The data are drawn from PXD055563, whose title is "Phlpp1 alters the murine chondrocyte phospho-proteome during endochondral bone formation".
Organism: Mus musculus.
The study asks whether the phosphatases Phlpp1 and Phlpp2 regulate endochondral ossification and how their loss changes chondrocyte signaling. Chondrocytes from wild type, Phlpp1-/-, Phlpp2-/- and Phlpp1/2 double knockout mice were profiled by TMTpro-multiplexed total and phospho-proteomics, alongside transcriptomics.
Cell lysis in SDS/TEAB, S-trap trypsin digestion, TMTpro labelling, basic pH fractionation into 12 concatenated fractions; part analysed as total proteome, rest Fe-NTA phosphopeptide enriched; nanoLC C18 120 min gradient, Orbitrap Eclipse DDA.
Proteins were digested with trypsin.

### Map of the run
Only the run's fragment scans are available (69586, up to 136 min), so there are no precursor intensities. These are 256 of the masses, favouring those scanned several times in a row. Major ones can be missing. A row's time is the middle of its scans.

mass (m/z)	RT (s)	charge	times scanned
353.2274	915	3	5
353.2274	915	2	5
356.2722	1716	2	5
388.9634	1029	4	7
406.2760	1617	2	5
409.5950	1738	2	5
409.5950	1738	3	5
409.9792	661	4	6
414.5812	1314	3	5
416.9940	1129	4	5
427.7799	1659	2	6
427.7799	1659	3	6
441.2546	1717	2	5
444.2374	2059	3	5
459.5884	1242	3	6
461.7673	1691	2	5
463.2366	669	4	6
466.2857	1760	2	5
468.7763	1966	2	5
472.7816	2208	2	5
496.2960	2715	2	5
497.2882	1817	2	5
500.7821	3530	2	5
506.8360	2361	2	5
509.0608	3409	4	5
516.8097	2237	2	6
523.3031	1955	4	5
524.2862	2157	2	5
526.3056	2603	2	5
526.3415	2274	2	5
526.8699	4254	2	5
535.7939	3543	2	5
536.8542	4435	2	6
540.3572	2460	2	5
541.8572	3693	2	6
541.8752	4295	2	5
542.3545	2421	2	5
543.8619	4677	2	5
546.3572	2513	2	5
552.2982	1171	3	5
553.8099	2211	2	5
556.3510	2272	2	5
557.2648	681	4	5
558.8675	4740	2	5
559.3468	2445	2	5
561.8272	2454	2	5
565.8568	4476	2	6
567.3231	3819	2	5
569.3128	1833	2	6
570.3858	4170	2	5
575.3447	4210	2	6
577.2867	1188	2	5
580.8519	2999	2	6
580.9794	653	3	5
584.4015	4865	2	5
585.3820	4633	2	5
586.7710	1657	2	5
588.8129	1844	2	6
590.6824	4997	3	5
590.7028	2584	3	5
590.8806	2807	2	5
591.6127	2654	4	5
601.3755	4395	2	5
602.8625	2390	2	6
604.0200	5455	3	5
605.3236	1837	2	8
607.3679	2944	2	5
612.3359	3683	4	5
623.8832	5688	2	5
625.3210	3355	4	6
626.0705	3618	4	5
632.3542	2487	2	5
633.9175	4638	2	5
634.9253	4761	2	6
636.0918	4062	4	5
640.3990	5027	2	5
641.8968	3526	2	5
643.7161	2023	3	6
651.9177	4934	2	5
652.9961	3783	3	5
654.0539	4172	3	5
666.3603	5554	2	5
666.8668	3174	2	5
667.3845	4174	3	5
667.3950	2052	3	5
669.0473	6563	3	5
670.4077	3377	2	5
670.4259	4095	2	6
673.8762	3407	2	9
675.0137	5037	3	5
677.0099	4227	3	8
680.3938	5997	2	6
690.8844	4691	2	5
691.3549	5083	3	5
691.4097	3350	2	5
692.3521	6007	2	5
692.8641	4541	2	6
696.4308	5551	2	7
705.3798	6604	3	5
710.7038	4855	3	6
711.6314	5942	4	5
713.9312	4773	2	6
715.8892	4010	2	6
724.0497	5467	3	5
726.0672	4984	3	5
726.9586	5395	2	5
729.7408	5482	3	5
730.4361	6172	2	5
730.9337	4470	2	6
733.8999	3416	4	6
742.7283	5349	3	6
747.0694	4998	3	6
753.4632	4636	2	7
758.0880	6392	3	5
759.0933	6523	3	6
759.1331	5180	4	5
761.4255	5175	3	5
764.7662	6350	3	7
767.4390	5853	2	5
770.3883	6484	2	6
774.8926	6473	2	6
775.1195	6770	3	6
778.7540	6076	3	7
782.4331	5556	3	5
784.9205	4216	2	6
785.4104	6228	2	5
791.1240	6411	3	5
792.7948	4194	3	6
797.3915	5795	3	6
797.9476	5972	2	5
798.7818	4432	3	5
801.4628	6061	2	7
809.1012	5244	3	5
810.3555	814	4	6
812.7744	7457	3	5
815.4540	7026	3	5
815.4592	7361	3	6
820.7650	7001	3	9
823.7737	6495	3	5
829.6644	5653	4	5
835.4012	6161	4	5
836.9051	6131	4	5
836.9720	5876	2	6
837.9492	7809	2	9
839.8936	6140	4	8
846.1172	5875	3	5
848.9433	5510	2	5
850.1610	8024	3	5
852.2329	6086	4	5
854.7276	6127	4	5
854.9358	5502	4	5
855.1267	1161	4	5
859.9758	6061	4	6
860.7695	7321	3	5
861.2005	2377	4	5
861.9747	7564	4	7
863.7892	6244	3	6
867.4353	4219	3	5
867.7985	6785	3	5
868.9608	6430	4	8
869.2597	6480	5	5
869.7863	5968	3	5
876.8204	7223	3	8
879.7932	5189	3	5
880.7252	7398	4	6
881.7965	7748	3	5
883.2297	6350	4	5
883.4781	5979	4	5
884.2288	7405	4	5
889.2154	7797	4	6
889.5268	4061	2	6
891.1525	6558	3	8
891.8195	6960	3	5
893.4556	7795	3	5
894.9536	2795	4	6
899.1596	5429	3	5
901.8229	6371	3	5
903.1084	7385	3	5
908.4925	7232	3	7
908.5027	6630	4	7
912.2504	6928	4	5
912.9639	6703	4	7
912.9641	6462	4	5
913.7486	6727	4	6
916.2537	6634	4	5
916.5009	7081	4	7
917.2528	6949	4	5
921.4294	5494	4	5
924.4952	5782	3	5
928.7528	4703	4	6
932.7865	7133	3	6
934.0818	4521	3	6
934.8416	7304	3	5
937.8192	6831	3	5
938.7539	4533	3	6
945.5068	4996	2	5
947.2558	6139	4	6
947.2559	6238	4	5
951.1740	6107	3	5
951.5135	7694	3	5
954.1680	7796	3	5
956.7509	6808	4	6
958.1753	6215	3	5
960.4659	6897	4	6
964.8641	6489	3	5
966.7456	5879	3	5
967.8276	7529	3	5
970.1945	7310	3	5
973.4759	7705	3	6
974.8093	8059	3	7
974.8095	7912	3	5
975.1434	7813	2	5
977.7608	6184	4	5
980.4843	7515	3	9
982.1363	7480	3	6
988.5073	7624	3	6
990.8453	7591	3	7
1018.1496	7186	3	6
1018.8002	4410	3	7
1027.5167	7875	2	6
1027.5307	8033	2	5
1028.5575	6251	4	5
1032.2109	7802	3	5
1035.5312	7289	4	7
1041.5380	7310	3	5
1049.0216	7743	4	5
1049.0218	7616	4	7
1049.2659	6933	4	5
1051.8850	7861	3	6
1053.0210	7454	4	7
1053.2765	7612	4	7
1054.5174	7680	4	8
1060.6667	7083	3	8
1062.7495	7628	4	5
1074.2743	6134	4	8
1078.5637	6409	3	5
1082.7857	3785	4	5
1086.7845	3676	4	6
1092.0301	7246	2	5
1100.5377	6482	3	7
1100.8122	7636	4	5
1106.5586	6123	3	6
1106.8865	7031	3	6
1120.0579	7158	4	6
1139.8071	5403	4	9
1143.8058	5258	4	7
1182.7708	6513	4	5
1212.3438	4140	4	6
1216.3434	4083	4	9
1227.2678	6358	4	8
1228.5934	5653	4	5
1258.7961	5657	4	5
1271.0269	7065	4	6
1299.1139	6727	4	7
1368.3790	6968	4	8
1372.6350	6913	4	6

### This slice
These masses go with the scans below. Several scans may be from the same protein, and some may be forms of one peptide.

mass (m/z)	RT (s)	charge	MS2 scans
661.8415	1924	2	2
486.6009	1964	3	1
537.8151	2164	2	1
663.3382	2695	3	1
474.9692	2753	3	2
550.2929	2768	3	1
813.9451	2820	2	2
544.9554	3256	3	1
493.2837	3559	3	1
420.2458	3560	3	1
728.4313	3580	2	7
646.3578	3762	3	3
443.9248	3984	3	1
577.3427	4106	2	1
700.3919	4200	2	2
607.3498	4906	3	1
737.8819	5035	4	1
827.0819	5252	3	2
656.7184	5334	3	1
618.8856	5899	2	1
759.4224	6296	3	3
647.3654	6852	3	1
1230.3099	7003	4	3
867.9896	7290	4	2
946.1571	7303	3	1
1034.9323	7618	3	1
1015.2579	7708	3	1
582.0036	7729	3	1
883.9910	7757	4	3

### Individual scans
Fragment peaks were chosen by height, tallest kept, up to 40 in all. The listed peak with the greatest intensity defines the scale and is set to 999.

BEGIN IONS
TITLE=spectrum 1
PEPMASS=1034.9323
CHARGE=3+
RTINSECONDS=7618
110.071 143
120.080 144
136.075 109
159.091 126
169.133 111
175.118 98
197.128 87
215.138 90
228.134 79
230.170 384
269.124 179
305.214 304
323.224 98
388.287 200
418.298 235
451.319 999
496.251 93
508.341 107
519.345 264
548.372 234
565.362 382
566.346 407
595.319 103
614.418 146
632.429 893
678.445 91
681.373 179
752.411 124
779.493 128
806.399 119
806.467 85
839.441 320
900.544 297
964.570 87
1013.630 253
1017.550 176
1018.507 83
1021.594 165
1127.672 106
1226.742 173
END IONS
Fragment ions:
451.319 → y1
508.341 → y2
565.362 → y3
678.445 → y4
779.493 → y5
964.570 → y7
1021.594 → y8
418.298 → b1
519.345 → b2
632.429 → b3
900.544 → b6
1013.630 → b7
1127.672 → b8
1226.742 → b9
614.418 → b3-H2O
197.128 → int TL-H2O
215.138 → int TL
228.134 → int NL
269.124 → int PGN
496.251 → int PGNLN
595.319 → int PGNLNV
159.091 → imm(W)
305.214 → whole tag
Call: (tmtpro)-ITLPGNLNVTLQVWDIGGQTIGGK(tmtpro) - 99%
Source protein: Ras-related protein Rab-28 (Rab28, Q99KL7)

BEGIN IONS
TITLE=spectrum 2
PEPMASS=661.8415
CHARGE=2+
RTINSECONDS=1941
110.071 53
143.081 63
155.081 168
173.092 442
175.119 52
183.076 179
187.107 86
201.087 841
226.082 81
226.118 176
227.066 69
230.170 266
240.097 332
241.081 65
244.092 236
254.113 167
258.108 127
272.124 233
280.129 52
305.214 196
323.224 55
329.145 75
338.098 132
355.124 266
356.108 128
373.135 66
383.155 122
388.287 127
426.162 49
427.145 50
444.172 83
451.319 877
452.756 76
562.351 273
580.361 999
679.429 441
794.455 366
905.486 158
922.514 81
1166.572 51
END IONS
Fragment ions:
451.319 → y1
580.361 → y2
679.429 → y3
794.455 → y4
922.514 → y5
201.087 → b2
272.124 → b3
562.351 → y2-H2O
905.486 → y5-NH3
452.756 → y5-H2O^2
183.076 → b2-H2O
254.113 → b3-H2O
383.155 → b4-H2O
173.092 → a2
143.081 → int AA
240.097 → int EQ-H2O
244.092 → int QD
258.108 → int EQ
329.145 → int AEQ
355.124 → int EQD-H2O
373.135 → int EQD
444.172 → int AEQD
305.214 → whole tag
Call: EAAEQDVEK(tmtpro) - 99%
Source protein: Large ribosomal subunit protein eL13 (Rpl13, P47963)

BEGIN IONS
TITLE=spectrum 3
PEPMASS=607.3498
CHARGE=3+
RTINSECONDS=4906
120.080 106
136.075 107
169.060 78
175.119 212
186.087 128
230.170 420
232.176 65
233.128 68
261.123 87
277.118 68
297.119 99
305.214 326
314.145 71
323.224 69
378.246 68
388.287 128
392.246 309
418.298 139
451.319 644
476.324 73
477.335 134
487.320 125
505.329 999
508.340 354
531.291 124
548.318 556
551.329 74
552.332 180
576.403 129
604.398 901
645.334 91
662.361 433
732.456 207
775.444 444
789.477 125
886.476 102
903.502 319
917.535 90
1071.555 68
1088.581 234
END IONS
Fragment ions:
175.119 → y1
548.318 → y4
662.361 → y5
775.444 → y6
903.502 → y7
1088.581 → y9
392.246 → b1
505.329 → b2
604.398 → b3
732.456 → b4
789.477 → b5
917.535 → b6
531.291 → y4-NH3
645.334 → y5-NH3
886.476 → y7-NH3
1071.555 → y9-NH3
487.320 → b2-H2O
477.335 → a2
576.403 → a3
186.087 → int QG
233.128 → int PY-CO
261.123 → int PY
314.145 → int QGQ
136.075 → imm(Y)
305.214 → whole tag
Call: (tmtpro)-SLVQGQQLNPYLR - 99%
Source protein: Ubiquitin-protein ligase E3A (Ube3a, O08759)

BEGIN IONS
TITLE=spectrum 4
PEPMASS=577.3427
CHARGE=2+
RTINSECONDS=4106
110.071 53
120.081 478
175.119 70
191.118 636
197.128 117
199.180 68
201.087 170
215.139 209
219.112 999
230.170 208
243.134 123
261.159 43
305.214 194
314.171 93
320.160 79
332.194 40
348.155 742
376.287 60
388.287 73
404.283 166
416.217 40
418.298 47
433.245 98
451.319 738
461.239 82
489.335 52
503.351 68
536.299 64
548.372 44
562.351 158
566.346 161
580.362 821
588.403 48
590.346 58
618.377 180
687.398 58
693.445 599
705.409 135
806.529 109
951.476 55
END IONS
Fragment ions:
451.319 → y1
580.362 → y2
693.445 → y3
806.529 → y4
219.112 → b2
348.155 → b3
461.239 → b4
562.351 → y2-H2O
191.118 → a2
320.160 → a3
433.245 → a4
201.087 → int AE
215.139 → int EI-CO
243.134 → int EI
314.171 → int AEI
120.081 → imm(F)
305.214 → whole tag
Call: FAEIIEK(tmtpro) - 98%
Source protein: Cytosol aminopeptidase (Lap3, Q9CPY7)

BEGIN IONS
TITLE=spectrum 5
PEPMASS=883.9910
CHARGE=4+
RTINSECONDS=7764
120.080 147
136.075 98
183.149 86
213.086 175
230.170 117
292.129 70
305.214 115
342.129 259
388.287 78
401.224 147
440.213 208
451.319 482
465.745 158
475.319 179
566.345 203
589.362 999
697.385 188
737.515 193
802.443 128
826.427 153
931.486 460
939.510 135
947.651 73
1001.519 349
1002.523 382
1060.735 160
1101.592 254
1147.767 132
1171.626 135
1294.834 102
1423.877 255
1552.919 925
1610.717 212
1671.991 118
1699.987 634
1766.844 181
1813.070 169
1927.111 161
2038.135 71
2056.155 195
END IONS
Fragment ions:
451.319 → y1
566.345 → y2
697.385 → y3
826.427 → y4
939.510 → y5
737.515 → b1
947.651 → b3
1060.735 → b4
1147.767 → b5
1294.834 → b6
1423.877 → b7
1552.919 → b8
1699.987 → b9
1813.070 → b10
1927.111 → b11
2056.155 → b12
2038.135 → b12-H2O
1671.991 → a9
440.213 → int PLND
120.080 → imm(F)
305.214 → whole tag
Call: (tmtpro)-K(tmtpro)PLISFEEFINEPLNDVLEMDK(tmtpro) - 99%
Source protein: Ubiquitin-protein ligase E3A (Ube3a, O08759)

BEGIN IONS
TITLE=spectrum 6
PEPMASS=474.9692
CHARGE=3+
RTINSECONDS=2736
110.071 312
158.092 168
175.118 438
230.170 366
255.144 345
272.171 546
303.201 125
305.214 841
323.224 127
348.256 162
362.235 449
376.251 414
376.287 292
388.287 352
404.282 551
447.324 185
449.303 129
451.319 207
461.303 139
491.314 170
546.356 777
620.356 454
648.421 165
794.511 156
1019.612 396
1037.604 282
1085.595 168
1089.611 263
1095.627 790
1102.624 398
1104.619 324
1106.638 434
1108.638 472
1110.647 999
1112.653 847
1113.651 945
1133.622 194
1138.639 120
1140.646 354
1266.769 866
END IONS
Fragment ions:
175.118 → y1
272.171 → y2
1019.612 → y6
404.282 → b1
491.314 → b2
620.356 → b3
158.092 → y1-NH3
255.144 → y2-NH3
376.287 → a1
305.214 → whole tag
Call: (tmtpro)-VSEVK(tmtpro)PR - 75%; alternatively (tmtpro)-VSEK(tmtpro)VPR - 10%
Different peptides fit this precursor.
Source protein: DNA replication licensing factor MCM7 (Mcm7, Q61881), if the peptide is right

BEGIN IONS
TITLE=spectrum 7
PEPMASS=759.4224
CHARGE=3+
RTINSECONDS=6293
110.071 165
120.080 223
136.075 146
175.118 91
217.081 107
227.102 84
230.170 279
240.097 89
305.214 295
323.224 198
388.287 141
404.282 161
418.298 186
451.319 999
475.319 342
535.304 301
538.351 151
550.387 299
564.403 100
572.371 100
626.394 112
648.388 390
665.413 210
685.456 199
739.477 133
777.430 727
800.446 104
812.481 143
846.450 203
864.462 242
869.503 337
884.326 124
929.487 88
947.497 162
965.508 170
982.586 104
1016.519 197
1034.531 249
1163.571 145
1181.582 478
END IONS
Fragment ions:
451.319 → y1
550.387 → y2
665.413 → y3
812.481 → y4
869.503 → y5
982.586 → y6
535.304 → b2
648.388 → b3
777.430 → b4
864.462 → b5
965.508 → b6
1181.582 → b8
846.450 → b5-H2O
947.497 → b6-H2O
1034.531 → b7-H2O
1163.571 → b8-H2O
217.081 → int ES
120.080 → imm(F)
305.214 → whole tag
Call: (tmtpro)-TELESTSEIIGFDVK(tmtpro) - 99%
Source protein: M-phase phosphoprotein 8 (Mphosph8, Q3TYA6)

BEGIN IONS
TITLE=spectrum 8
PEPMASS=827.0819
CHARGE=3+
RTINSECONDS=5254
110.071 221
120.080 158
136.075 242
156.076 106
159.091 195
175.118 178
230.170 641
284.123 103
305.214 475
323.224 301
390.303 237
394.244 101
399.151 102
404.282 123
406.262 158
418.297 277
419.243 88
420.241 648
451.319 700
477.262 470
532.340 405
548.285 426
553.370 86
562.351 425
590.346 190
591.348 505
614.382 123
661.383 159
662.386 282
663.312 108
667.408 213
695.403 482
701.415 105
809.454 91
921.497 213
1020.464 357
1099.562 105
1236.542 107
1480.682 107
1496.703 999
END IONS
Fragment ions:
451.319 → y1
614.382 → y2
701.415 → y3
1099.562 → y7
418.297 → b1
532.340 → b2
695.403 → b3
921.497 → b5
390.303 → a1
667.408 → a3
284.123 → int PGE
399.151 → int PEN(deam)G
136.075 → imm(Y)
159.091 → imm(W)
305.214 → whole tag
Call: (tmtpro)-LNYPEN(deam)GWTPGEDSYK(tmtpro) - 90%
Source protein: Neuropilin-1 (Nrp1, P97333)

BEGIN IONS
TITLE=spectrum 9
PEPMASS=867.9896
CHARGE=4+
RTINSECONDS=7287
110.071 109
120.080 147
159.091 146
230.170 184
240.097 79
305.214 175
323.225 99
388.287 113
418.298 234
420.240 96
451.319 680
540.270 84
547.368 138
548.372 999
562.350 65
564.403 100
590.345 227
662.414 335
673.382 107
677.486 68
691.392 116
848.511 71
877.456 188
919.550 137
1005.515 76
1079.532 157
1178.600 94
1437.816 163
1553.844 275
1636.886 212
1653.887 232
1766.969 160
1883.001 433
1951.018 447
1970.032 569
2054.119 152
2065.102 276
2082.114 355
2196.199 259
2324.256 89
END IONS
Fragment ions:
451.319 → y1
548.372 → y2
662.414 → y3
848.511 → y5
919.550 → y6
420.240 → b1
590.345 → b3
691.392 → b4
1005.515 → b7
1437.816 → b8
1653.887 → b10
1766.969 → b11
2082.114 → b14
673.382 → b4-H2O
1951.018 → b13-H2O
2065.102 → b14-NH3
562.350 → a3
2054.119 → a14
305.214 → whole tag
Call: (tmtpro)-DGLTQADK(tmtpro)DTLDSLLQQVASVNPK(tmtpro) - 99%
Source protein: RNA polymerase II elongation factor ELL (Ell, O08856)

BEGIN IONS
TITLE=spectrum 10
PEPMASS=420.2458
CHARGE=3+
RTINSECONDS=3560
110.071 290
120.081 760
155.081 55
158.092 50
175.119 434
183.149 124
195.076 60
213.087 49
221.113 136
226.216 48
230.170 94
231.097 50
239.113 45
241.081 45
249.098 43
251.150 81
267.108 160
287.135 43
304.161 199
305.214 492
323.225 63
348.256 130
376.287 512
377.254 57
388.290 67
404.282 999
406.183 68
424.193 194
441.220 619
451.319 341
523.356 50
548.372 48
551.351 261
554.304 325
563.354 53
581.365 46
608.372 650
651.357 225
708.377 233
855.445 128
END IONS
Fragment ions:
175.119 → y1
304.161 → y2
441.220 → y3
221.113 → y3^2
554.304 → y4
651.357 → y5
708.377 → y6
855.445 → y7
404.282 → b1
551.351 → b2
608.372 → b3
158.092 → y1-NH3
287.135 → y2-NH3
424.193 → y3-NH3
376.287 → a1
523.356 → a2
155.081 → int GP
239.113 → int HE-CO
249.098 → int HE-H2O
251.150 → int IH
267.108 → int HE
110.071 → imm(H)
120.081 → imm(F)
305.214 → whole tag
Call: (tmtpro)-VFGPIHER - 99%
Source protein: UDP-N-acetylglucosamine--dolichyl-phosphate N-acetylglucosaminephosphotransferase (Dpagt1, P42867)

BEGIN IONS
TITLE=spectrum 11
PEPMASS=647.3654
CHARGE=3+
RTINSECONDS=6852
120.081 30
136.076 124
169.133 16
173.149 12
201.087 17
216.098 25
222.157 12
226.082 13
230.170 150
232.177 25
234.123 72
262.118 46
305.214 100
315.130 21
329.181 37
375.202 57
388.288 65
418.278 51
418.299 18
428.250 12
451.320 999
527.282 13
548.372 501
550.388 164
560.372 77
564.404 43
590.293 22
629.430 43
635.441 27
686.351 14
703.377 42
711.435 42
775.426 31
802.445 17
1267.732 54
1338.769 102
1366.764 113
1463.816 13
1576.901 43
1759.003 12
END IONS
Fragment ions:
451.320 → y1
548.372 → y2
711.435 → y3
262.118 → b2
375.202 → b3
590.293 → b5
703.377 → b6
802.445 → b7
686.351 → b6-NH3
234.123 → a2
201.087 → int AE
216.098 → int SQ
315.130 → int AEN
329.181 → int ISQ
428.250 → int SQIV
120.081 → imm(F)
136.076 → imm(Y)
305.214 → whole tag
Call: NFISQIVAENLYPK(tmtpro) - 99%
Source protein: Torsin-1B (Tor1b, Q9ER41)

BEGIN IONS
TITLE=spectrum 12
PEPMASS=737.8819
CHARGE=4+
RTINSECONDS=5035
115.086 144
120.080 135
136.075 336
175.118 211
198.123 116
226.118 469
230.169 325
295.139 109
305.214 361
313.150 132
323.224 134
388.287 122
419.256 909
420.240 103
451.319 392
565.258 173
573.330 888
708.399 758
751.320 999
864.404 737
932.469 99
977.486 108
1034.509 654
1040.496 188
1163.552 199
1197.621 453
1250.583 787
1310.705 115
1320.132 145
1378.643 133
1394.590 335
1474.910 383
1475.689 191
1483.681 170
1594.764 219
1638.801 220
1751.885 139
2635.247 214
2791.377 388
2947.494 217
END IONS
Fragment ions:
451.319 → y1
1638.801 → y12
1751.885 → y13
420.240 → b1
1197.621 → b5
1310.705 → b6
932.469 → y5-H2O
120.080 → imm(F)
305.214 → whole tag
Call: (tmtpro)-DK(tmtpro)DDDLPQFTSAGESFNK(tmtpro) + a sodium ion in place of a proton (+21.982 Da) (site open) - 40%
Source protein: Cytosol aminopeptidase (Lap3, Q9CPY7), if the peptide is right

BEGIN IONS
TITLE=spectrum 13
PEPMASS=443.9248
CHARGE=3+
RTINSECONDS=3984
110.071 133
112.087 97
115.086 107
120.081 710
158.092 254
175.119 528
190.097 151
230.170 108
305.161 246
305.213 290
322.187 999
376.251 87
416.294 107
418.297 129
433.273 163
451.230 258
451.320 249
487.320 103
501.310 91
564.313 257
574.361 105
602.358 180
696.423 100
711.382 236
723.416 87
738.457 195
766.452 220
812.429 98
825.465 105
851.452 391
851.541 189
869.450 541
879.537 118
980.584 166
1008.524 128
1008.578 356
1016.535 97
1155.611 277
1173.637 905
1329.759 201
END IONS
Fragment ions:
175.119 → y1
322.187 → y2
451.230 → y3
564.313 → y4
711.382 → y5
812.429 → y6
869.450 → y7
766.452 → b4
879.537 → b5
1008.578 → b6
158.092 → y1-NH3
305.161 → y2-NH3
501.310 → b2-NH3
602.358 → b3-NH3
738.457 → a4
851.541 → a5
980.584 → a6
1329.759 → precursor
112.087 → imm(R-NH3)
120.081 → imm(F)
305.213 → whole tag
Call: (tmtpro)-RGTFIEFR - 99%
Source protein: Phosphomannomutase 2 (Pmm2, Q9Z2M7) (or a close relative)

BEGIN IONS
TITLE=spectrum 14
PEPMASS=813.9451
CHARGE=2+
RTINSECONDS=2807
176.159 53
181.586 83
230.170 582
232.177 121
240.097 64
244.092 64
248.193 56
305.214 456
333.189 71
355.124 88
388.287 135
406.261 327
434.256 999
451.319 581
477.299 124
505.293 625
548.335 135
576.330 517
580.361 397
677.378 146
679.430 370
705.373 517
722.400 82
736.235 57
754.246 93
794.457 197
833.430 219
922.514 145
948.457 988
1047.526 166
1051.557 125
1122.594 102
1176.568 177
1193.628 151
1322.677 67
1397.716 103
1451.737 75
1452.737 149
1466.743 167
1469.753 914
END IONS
Against scan 2, the neutral mass is about 304.21 Da heavier. The peaks in common include scan 2's y1, y2, y3, y4 and y5. Shifted by that mass: that scan's b2 to 505.293, b3 to 576.330.
Fragment ions:
451.319 → y1
580.361 → y2
679.430 → y3
794.457 → y4
922.514 → y5
1051.557 → y6
1122.594 → y7
1193.628 → y8
434.256 → b1
505.293 → b2
576.330 → b3
705.373 → b4
833.430 → b5
948.457 → b6
1047.526 → b7
1176.568 → b8
406.261 → a1
477.299 → a2
548.335 → a3
677.378 → a4
244.092 → int QD
305.214 → whole tag
Call: (tmtpro)-EAAEQDVEK(tmtpro) - 99%
Source protein: Large ribosomal subunit protein eL13 (Rpl13, P47963)

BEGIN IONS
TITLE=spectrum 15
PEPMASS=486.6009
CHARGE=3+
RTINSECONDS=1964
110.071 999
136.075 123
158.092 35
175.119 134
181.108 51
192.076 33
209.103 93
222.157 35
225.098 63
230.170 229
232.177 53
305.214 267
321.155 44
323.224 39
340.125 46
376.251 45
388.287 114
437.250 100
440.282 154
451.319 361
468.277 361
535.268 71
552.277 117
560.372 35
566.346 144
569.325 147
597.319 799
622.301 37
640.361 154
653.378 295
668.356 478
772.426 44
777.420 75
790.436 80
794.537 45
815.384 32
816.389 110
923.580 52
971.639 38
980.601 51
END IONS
Fragment ions:
451.319 → y1
566.346 → y2
653.378 → y3
790.436 → y4
468.277 → b1
597.319 → b2
668.356 → b3
772.426 → y4-H2O
440.282 → a1
569.325 → a2
640.361 → a3
181.108 → int AH-CO
209.103 → int AH
225.098 → int HS
340.125 → int HSD
110.071 → imm(H)
136.075 → imm(Y)
305.214 → whole tag
Call: (tmtpro)-YEAHSDK(tmtpro) - 99%
Source protein: Vacuolar protein sorting-associated protein 4A (Vps4a, Q8VEJ9)

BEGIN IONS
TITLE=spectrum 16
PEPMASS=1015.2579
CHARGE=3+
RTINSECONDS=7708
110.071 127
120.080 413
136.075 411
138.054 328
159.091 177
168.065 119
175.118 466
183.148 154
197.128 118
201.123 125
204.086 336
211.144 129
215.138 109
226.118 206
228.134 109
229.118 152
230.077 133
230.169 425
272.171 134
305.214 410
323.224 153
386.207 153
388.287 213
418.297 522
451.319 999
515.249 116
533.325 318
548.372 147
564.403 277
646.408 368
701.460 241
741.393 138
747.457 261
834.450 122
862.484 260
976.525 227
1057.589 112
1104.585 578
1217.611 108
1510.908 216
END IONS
Fragment ions:
451.319 → y1
564.403 → y2
701.460 → y3
1510.908 → y12
418.297 → b1
533.325 → b2
646.408 → b3
747.457 → b4
862.484 → b5
976.525 → b6
1104.585 → b7
183.148 → int LP-CO
197.128 → int LT-H2O
201.123 → int DL-CO
211.144 → int LP
215.138 → int LT
228.134 → int GLG
229.118 → int DL
230.077 → int DN
110.071 → imm(H)
305.214 → whole tag
Call: (tmtpro)-LDLTDNQLTTLPLAGLGGLMHLK(tmtpro) as its M+1 isotope - 99%
Source protein: Leucine-rich repeat-containing G-protein coupled receptor 6 (Lgr6, Q3UVD5)

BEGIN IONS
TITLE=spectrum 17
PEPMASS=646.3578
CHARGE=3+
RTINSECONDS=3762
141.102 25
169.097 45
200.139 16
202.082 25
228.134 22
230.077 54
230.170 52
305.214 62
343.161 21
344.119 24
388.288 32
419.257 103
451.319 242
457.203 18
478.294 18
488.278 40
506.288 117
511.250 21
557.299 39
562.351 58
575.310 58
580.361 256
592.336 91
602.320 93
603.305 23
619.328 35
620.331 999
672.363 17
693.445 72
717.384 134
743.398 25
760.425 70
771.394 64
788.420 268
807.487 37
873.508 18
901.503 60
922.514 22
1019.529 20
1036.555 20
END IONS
Fragment ions:
451.319 → y1
580.361 → y2
693.445 → y3
807.487 → y4
922.514 → y5
1036.555 → y6
419.257 → b1
506.288 → b2
620.331 → b3
717.384 → b4
788.420 → b5
901.503 → b6
562.351 → y2-H2O
1019.529 → y6-NH3
488.278 → b2-H2O
602.320 → b3-H2O
603.305 → b3-NH3
771.394 → b5-NH3
478.294 → a2
592.336 → a3
760.425 → a5
873.508 → a6
141.102 → int PA-CO
169.097 → int PA
200.139 → int LN-CO
202.082 → int SN
228.134 → int LN
230.077 → int ND
343.161 → int LND
344.119 → int NDN
457.203 → int LNDN
511.250 → int PALND
305.214 → whole tag
Call: (tmtpro)-NSNPALNDNLEK(tmtpro) - 99%
Source protein: Chloride intracellular channel protein 1 (Clic1, Q9Z1Q5)

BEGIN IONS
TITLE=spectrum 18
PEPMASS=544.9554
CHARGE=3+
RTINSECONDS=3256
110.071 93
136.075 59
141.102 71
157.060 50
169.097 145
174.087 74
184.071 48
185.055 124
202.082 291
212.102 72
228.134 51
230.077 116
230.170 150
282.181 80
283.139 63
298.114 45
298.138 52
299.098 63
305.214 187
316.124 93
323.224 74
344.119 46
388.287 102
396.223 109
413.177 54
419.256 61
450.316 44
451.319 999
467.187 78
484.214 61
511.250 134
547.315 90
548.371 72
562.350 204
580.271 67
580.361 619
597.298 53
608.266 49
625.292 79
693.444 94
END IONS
Relative to scan 17, the neutral mass is about 304.21 Da lighter. The peaks in common include scan 17's y1, y2 and y3. Shifted by that mass: scan 17's b2 to 202.082, b3 to 316.124, b4 to 413.177, b5 to 484.214, b6 to 597.298.
Fragment ions:
451.319 → y1
580.361 → y2
693.444 → y3
202.082 → b2
316.124 → b3
413.177 → b4
484.214 → b5
597.298 → b6
562.350 → y2-H2O
184.071 → b2-H2O
185.055 → b2-NH3
298.114 → b3-H2O
299.098 → b3-NH3
467.187 → b5-NH3
580.271 → b6-NH3
174.087 → a2
141.102 → int PA-CO
169.097 → int PA
212.102 → int NP
228.134 → int LN
230.077 → int ND
282.181 → int PAL
283.139 → int NPA
344.119 → int NDN
396.223 → int NPAL
511.250 → int PALND
625.292 → int PALNDN
305.214 → whole tag
Call: NSNPALNDNLEK(tmtpro) - 99%
Source protein: Chloride intracellular channel protein 1 (Clic1, Q9Z1Q5)

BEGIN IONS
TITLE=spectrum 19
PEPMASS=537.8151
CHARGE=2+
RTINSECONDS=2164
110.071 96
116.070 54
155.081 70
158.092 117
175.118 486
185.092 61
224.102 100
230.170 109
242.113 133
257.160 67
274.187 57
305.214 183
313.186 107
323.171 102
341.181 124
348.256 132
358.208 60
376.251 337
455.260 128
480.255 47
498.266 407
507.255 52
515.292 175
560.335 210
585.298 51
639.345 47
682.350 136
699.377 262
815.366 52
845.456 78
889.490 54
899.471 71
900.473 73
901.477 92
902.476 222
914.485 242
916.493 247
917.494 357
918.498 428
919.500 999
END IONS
Fragment ions:
175.118 → y1
274.187 → y2
515.292 → y5
699.377 → y7
376.251 → b1
560.335 → b3
158.092 → y1-NH3
257.160 → y2-NH3
498.266 → y5-NH3
585.298 → y6-NH3
682.350 → y7-NH3
348.256 → a1
224.102 → int SPG-H2O
242.113 → int SPG
341.181 → int PGSV
305.214 → whole tag
Call: (tmtpro)-APSPGSVR - 99%
Source protein: Leucine-rich repeat-containing G-protein coupled receptor 6 (Lgr6, Q3UVD5)

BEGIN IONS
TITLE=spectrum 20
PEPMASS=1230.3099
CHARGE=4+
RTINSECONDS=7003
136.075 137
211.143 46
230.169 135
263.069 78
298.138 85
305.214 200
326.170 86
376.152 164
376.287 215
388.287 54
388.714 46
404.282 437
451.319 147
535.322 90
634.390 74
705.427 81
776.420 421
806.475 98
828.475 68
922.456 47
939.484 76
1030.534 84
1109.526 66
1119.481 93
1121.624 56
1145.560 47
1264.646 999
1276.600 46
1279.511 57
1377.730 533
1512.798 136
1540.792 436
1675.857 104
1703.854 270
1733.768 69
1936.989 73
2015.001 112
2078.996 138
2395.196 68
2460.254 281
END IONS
Fragment ions:
1119.481 → y9
1279.511 → y10
1733.768 → y14
535.322 → b2
634.390 → b3
705.427 → b4
806.475 → b5
136.075 → imm(Y)
305.214 → whole tag
Call: (tmtpro)-MVVATYTC(cam)DQC(cam)GAETYQPIQSPTFMPLIMC(cam)PSQEC(cam)QTNR as its M+1 isotope - 60%
Source protein: DNA replication licensing factor MCM7 (Mcm7, Q61881), if the peptide is right

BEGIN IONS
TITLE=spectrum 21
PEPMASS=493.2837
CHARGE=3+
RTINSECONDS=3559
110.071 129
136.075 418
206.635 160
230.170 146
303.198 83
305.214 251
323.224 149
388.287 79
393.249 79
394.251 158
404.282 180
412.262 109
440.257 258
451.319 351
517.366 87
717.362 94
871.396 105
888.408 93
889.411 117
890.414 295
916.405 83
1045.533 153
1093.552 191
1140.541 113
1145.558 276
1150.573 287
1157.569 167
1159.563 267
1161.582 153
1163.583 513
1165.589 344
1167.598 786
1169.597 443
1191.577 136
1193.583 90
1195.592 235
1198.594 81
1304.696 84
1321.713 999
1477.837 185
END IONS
Fragment ions:
451.319 → y1
404.282 → b1
517.366 → b2
1477.837 → precursor
305.214 → whole tag
Call: (tmtpro)-VITEEEK(tmtpro), carrying a sodium ion in place of a proton (+21.982 Da) at an undetermined site - 35%
Source protein: Large ribosomal subunit protein eL13 (Rpl13, P47963) (or a close relative), if the peptide is right

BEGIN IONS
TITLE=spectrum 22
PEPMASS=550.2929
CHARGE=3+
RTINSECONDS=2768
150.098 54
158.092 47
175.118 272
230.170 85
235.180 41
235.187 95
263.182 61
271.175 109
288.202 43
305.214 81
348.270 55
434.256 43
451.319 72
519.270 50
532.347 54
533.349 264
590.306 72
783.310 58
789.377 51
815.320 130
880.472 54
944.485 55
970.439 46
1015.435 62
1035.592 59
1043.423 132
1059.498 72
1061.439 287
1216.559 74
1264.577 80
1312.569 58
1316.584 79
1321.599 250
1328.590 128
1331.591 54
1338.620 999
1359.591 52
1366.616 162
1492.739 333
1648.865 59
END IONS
Fragment ions:
451.319 → y1
944.485 → y5
434.256 → b1
970.439 → b6
1648.865 → precursor
305.214 → whole tag
Call: (tmtpro)-EAAEQDVEK(tmtpro) plus a sodium ion in place of a proton (+21.982 Da), site not determined - 40%
Source protein: Large ribosomal subunit protein eL13 (Rpl13, P47963), if the peptide is right

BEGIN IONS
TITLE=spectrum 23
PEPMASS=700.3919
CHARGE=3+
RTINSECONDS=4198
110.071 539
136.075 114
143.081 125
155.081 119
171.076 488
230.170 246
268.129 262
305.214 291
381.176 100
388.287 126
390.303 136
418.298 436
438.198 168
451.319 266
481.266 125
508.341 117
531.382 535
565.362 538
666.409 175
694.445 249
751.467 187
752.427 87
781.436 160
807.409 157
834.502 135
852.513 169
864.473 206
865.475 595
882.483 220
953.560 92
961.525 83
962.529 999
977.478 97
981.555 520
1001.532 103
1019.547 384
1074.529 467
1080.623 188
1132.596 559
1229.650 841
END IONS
Fragment ions:
451.319 → y1
565.362 → y2
666.409 → y3
781.436 → y4
882.483 → y5
1019.547 → y6
418.298 → b1
531.382 → b2
694.445 → b3
751.467 → b4
852.513 → b5
981.555 → b6
1080.623 → b7
864.473 → y5-H2O
1001.532 → y6-H2O
1229.650 → y8-H2O
834.502 → b5-H2O
390.303 → a1
953.560 → a6
110.071 → imm(H)
136.075 → imm(Y)
305.214 → whole tag
Call: (tmtpro)-LLYGTEVHTDTNK(tmtpro) - 99%
Source protein: Chloride intracellular channel protein 1 (Clic1, Q9Z1Q5)

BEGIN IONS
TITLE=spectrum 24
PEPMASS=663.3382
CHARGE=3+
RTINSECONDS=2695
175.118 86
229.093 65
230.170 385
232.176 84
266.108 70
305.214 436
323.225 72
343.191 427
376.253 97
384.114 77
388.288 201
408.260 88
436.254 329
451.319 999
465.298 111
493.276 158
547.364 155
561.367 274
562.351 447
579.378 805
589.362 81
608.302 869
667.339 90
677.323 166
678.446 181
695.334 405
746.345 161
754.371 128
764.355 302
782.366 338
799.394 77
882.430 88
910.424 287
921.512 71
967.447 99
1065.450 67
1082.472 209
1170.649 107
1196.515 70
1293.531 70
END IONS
Fragment ions:
451.319 → y1
579.378 → y2
678.446 → y3
436.254 → b1
493.276 → b2
608.302 → b3
695.334 → b4
782.366 → b5
910.424 → b6
967.447 → b7
1082.472 → b8
1196.515 → b9
561.367 → y2-H2O
562.351 → y2-NH3
677.323 → b4-H2O
764.355 → b5-H2O
1065.450 → b8-NH3
1293.531 → b10-NH3
408.260 → a1
667.339 → a4
754.371 → a5
882.430 → a6
229.093 → int NN
305.214 → whole tag
Call: (tmtpro)-MGDSSQGDNNVQK(tmtpro) - 99%
Source protein: Ubiquitin-protein ligase E3A (Ube3a, O08759)

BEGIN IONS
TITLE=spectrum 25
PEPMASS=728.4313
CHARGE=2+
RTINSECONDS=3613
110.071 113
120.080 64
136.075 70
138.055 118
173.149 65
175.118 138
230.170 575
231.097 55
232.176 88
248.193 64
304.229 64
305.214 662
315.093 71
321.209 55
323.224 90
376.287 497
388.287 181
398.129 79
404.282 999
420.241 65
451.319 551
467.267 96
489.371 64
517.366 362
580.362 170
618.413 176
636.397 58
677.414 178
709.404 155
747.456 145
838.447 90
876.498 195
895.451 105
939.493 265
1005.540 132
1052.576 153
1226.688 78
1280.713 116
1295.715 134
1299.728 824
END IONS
Fragment ions:
451.319 → y1
580.362 → y2
709.404 → y3
838.447 → y4
939.493 → y5
1052.576 → y6
404.282 → b1
517.366 → b2
618.413 → b3
747.456 → b4
876.498 → b5
1005.540 → b6
376.287 → a1
489.371 → a2
231.097 → int TE
305.214 → whole tag
Call: (tmtpro)-VITEEEK(tmtpro) - 90%; alternatively (tmtpro)-VLTEEEK(tmtpro) - 5%
I/L variants: identical fragment masses.
Source protein: Large ribosomal subunit protein eL13 (Rpl13, P47963) (or a close relative)

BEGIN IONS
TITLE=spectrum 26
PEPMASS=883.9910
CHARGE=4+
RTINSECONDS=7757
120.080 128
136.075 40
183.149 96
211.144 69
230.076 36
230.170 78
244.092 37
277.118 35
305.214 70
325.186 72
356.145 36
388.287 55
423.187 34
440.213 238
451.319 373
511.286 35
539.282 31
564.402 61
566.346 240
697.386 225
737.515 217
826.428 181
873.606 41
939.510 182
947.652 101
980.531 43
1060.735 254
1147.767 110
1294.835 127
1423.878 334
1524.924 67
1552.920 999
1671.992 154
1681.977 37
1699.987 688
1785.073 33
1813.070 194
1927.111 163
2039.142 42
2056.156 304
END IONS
Same precursor as scan 5 and at about the same time. Shared peaks include that scan's b10, b11, b12, y1, y2, y3, y4 and y5.
Fragment ions:
451.319 → y1
566.346 → y2
697.386 → y3
826.428 → y4
939.510 → y5
737.515 → b1
947.652 → b3
1060.735 → b4
1147.767 → b5
1294.835 → b6
1423.878 → b7
1552.920 → b8
1699.987 → b9
1813.070 → b10
1927.111 → b11
2056.156 → b12
511.286 → y6-NH3^2
1681.977 → b9-H2O
2039.142 → b12-NH3
1524.924 → a8
1671.992 → a9
1785.073 → a10
183.149 → int PL-CO
211.144 → int PL
230.076 → int ND
244.092 → int NE
277.118 → int FE
325.186 → int PLN
440.213 → int PLND
539.282 → int PLNDV
120.080 → imm(F)
305.214 → whole tag
Call: (tmtpro)-K(tmtpro)PLISFEEFINEPLNDVLEMDK(tmtpro) - 99%
Source protein: Ubiquitin-protein ligase E3A (Ube3a, O08759)

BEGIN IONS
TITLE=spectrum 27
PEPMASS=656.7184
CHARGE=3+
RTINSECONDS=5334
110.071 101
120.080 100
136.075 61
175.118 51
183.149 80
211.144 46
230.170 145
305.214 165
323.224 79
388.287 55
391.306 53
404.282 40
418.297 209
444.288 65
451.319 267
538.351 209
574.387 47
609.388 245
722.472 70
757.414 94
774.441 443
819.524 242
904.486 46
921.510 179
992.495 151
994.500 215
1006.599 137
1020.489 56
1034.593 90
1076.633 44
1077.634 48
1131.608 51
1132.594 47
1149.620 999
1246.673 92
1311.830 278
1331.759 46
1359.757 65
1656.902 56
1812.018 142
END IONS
Fragment ions:
451.319 → y1
538.351 → y2
609.388 → y3
722.472 → y4
819.524 → y5
774.441 → b4
921.510 → b5
1034.593 → b6
1149.620 → b7
1246.673 → b8
1359.757 → b9
757.414 → b4-NH3
904.486 → b5-NH3
1131.608 → b7-H2O
1132.594 → b7-NH3
1006.599 → a6
1331.759 → a9
183.149 → int PL-CO
211.144 → int PL
120.080 → imm(F)
305.214 → whole tag
Call: (tmtpro)-RPTDFIDPLASK(tmtpro) - 99%
Source protein: RNA polymerase II elongation factor ELL (Ell, O08856)

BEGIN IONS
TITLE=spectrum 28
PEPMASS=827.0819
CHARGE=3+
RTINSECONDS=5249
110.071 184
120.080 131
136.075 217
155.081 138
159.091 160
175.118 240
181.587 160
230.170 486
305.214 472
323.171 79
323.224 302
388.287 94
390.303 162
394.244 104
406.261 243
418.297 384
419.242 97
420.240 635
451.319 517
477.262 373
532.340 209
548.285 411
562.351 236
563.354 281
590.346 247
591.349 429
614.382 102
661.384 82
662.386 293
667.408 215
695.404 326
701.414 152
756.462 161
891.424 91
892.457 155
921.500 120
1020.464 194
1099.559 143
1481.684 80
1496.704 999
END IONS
The same precursor as scan 8 and at about the same time. The peaks in common include that scan's b1, b2, b3, b5, y1, y2, y3 and y7.
Fragment ions:
451.319 → y1
614.382 → y2
701.414 → y3
1099.559 → y7
418.297 → b1
532.340 → b2
695.404 → b3
921.500 → b5
390.303 → a1
667.408 → a3
136.075 → imm(Y)
159.091 → imm(W)
305.214 → whole tag
Call: (tmtpro)-LNYPEN(deam)GWTPGEDSYK(tmtpro) - 90%
Source protein: Neuropilin-1 (Nrp1, P97333)

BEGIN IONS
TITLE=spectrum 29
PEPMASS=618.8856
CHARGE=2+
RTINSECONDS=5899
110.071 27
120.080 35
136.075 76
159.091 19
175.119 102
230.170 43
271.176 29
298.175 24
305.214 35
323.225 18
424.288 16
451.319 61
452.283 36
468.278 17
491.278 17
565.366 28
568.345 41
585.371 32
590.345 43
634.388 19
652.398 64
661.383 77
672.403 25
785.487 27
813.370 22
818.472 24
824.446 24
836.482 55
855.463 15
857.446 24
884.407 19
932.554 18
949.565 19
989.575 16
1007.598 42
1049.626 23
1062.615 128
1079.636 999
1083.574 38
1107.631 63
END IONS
Fragment ions:
175.119 → y1
585.371 → y5
672.403 → y6
785.487 → y7
452.283 → b1
565.366 → b2
652.398 → b3
836.482 → b5
949.565 → b6
271.176 → y2-NH3
568.345 → y5-NH3
634.388 → b3-H2O
818.472 → b5-H2O
424.288 → a1
298.175 → int LSP
120.080 → imm(F)
305.214 → whole tag
Call: (tmtpro)-FLSPSILR - 99%
Source protein: Metalloreductase STEAP4 (Steap4, Q923B6)

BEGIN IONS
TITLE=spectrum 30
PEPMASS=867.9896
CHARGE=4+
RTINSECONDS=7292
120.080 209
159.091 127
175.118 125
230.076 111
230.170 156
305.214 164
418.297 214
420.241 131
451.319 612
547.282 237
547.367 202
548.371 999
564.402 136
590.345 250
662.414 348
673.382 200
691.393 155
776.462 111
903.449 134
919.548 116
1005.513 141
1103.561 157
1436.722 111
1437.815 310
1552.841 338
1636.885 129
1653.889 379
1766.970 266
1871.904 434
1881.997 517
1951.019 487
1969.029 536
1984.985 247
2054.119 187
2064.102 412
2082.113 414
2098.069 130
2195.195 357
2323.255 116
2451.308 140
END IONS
The same precursor as scan 9 and at about the same time. Shared peaks include scan 9's b8, b10, b11, b14, y1, y2, y3 and y6.
Fragment ions:
451.319 → y1
548.371 → y2
662.414 → y3
919.548 → y6
420.241 → b1
590.345 → b3
691.393 → b4
1005.513 → b7
1437.815 → b8
1552.841 → b9
1653.889 → b10
1766.970 → b11
1881.997 → b12
1969.029 → b13
2082.113 → b14
2195.195 → b15
2323.255 → b16
2451.308 → b17
673.382 → b4-H2O
1951.019 → b13-H2O
2064.102 → b14-H2O
2054.119 → a14
305.214 → whole tag
Call: (tmtpro)-DGLTQADK(tmtpro)DTLDSLLQQVASVNPK(tmtpro) - 99%
Source protein: RNA polymerase II elongation factor ELL (Ell, O08856)

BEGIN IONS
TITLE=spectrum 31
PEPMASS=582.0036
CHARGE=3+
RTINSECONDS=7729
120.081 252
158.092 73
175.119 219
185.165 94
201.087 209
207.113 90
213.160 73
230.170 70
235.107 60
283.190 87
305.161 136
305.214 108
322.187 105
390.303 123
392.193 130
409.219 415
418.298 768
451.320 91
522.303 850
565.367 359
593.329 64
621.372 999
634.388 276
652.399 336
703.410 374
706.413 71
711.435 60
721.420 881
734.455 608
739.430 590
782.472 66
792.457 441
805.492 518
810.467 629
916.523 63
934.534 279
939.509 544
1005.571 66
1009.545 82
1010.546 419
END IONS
Fragment ions:
175.119 → y1
322.187 → y2
409.219 → y3
522.303 → y4
621.372 → y5
734.455 → y6
805.492 → y7
934.534 → y8
1005.571 → y9
418.298 → b1
565.367 → b2
652.399 → b3
739.430 → b4
810.467 → b5
939.509 → b6
1010.546 → b7
158.092 → y1-NH3
305.161 → y2-NH3
392.193 → y3-NH3
916.523 → y8-H2O
634.388 → b3-H2O
721.420 → b4-H2O
792.457 → b5-H2O
390.303 → a1
711.435 → a4
782.472 → a5
185.165 → int LV-CO
201.087 → int AE
207.113 → int FS-CO
213.160 → int LV
235.107 → int FS
120.081 → imm(F)
305.214 → whole tag
Call: (tmtpro)-IFSSAEALVLSFR - 99%
Source protein: Ubiquitin-protein ligase E3A (Ube3a, O08759)

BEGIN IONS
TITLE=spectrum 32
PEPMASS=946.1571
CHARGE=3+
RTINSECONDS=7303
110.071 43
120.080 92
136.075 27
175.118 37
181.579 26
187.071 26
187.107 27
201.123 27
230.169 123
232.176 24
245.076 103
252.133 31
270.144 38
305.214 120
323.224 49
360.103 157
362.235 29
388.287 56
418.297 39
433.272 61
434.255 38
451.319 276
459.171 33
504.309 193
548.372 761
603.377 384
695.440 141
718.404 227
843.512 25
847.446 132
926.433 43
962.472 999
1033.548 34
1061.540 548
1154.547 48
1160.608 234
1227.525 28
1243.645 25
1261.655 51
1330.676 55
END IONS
Fragment ions:
451.319 → y1
548.372 → y2
695.440 → y3
362.235 → b1
433.272 → b2
504.309 → b3
603.377 → b4
718.404 → b5
847.446 → b6
962.472 → b7
1061.540 → b8
1160.608 → b9
1261.655 → b10
1243.645 → b10-H2O
1330.676 → b11-H2O
1033.548 → a8
187.071 → int AD
187.107 → int SV
201.123 → int VT
245.076 → int DE
360.103 → int DED
459.171 → int VDED
120.080 → imm(F)
305.214 → whole tag
Call: (tmtpro)-GAAVDEDVVTSVADEMTFFPK(tmtpro) - 99%
Source protein: Torsin-1B (Tor1b, Q9ER41)

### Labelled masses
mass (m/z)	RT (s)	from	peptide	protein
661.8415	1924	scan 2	EAAEQDVEK(tmtpro)	Rpl13
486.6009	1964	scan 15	(tmtpro)-YEAHSDK(tmtpro)	Vps4a
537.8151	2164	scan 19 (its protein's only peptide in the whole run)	(tmtpro)-APSPGSVR	Lgr6 (rests on one peptide)
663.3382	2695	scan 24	(tmtpro)-MGDSSQGDNNVQK(tmtpro)	Ube3a
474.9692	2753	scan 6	(tmtpro)-VSEVK(tmtpro)PR (uncertain)	Mcm7, if the peptide is right
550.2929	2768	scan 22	(tmtpro)-EAAEQDVEK(tmtpro), carrying a sodium ion in place of a proton (+21.982 Da) at an undetermined site (only a guess)	Rpl13, if the peptide is right
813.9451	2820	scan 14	(tmtpro)-EAAEQDVEK(tmtpro)	Rpl13
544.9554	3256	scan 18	NSNPALNDNLEK(tmtpro)	Clic1
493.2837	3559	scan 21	(tmtpro)-VITEEEK(tmtpro) and a sodium ion in place of a proton (+21.982 Da), position not fixed by the fragments (only a guess)	Rpl13 (or a close relative), if the peptide is right
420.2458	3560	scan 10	(tmtpro)-VFGPIHER	Dpagt1
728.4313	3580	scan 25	(tmtpro)-VITEEEK(tmtpro)	Rpl13 (or a close relative)
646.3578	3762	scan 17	(tmtpro)-NSNPALNDNLEK(tmtpro)	Clic1
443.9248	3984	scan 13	(tmtpro)-RGTFIEFR	Pmm2 (or a close relative)
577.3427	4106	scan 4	FAEIIEK(tmtpro)	Lap3
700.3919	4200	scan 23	(tmtpro)-LLYGTEVHTDTNK(tmtpro)	Clic1
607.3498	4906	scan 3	(tmtpro)-SLVQGQQLNPYLR	Ube3a
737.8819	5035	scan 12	(tmtpro)-DK(tmtpro)DDDLPQFTSAGESFNK(tmtpro), carrying a sodium ion in place of a proton (+21.982 Da) at an undetermined site (only a guess)	Lap3, if the peptide is right
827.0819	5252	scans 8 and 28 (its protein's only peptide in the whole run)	(tmtpro)-LNYPEN(deam)GWTPGEDSYK(tmtpro)	Nrp1 (rests on one peptide)
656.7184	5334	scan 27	(tmtpro)-RPTDFIDPLASK(tmtpro)	Ell
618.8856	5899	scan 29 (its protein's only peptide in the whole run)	(tmtpro)-FLSPSILR	Steap4 (rests on one peptide)
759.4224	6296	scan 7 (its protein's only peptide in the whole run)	(tmtpro)-TELESTSEIIGFDVK(tmtpro)	Mphosph8 (rests on one peptide)
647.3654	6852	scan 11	NFISQIVAENLYPK(tmtpro)	Tor1b
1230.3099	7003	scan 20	(tmtpro)-MVVATYTC(cam)DQC(cam)GAETYQPIQSPTFMPLIMC(cam)PSQEC(cam)QTNR as its M+1 isotope (uncertain)	Mcm7, if the peptide is right
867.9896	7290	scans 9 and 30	(tmtpro)-DGLTQADK(tmtpro)DTLDSLLQQVASVNPK(tmtpro)	Ell
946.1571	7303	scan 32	(tmtpro)-GAAVDEDVVTSVADEMTFFPK(tmtpro)	Tor1b
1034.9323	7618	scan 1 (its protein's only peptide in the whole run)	(tmtpro)-ITLPGNLNVTLQVWDIGGQTIGGK(tmtpro)	Rab28 (rests on one peptide)
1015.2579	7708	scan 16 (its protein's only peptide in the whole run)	(tmtpro)-LDLTDNQLTTLPLAGLGGLMHLK(tmtpro) as its M+1 isotope	Lgr6 (rests on one peptide)
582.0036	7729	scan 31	(tmtpro)-IFSSAEALVLSFR	Ube3a
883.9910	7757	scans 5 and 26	(tmtpro)-K(tmtpro)PLISFEEFINEPLNDVLEMDK(tmtpro)	Ube3a

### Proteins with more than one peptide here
- Scans 2, 14 and 25: 2 peptides of Large ribosomal subunit protein eL13 (Rpl13, P47963). These scans cover residues 168-174 and 201-209 of its 211 residues. 1 of the peptides could also come from a close relative. Scans 21 and 22 may belong here too.
- Scans 3, 5, 24, 26 and 31: 4 peptides of Ubiquitin-protein ligase E3A (Ube3a, O08759). These scans cover residues 151-163, 209-221, 436-457 and 507-519 of its 870 residues.
- Scans 9, 27 and 30: 2 peptides of RNA polymerase II elongation factor ELL (Ell, O08856). These scans cover residues 229-252 and 315-326 of its 602 residues.
- Scans 11 and 32: 2 peptides of Torsin-1B (Tor1b, Q9ER41). These scans cover residues 116-129 and 296-316 of its 336 residues.
- Scans 16 and 19: 2 peptides of Leucine-rich repeat-containing G-protein coupled receptor 6 (Lgr6, Q3UVD5). These scans cover residues 427-449 and 680-687 of its 967 residues.
- Scans 17, 18 and 23: 2 peptides of Chloride intracellular channel protein 1 (Clic1, Q9Z1Q5). These scans cover residues 67-79 and 120-131 of its 241 residues.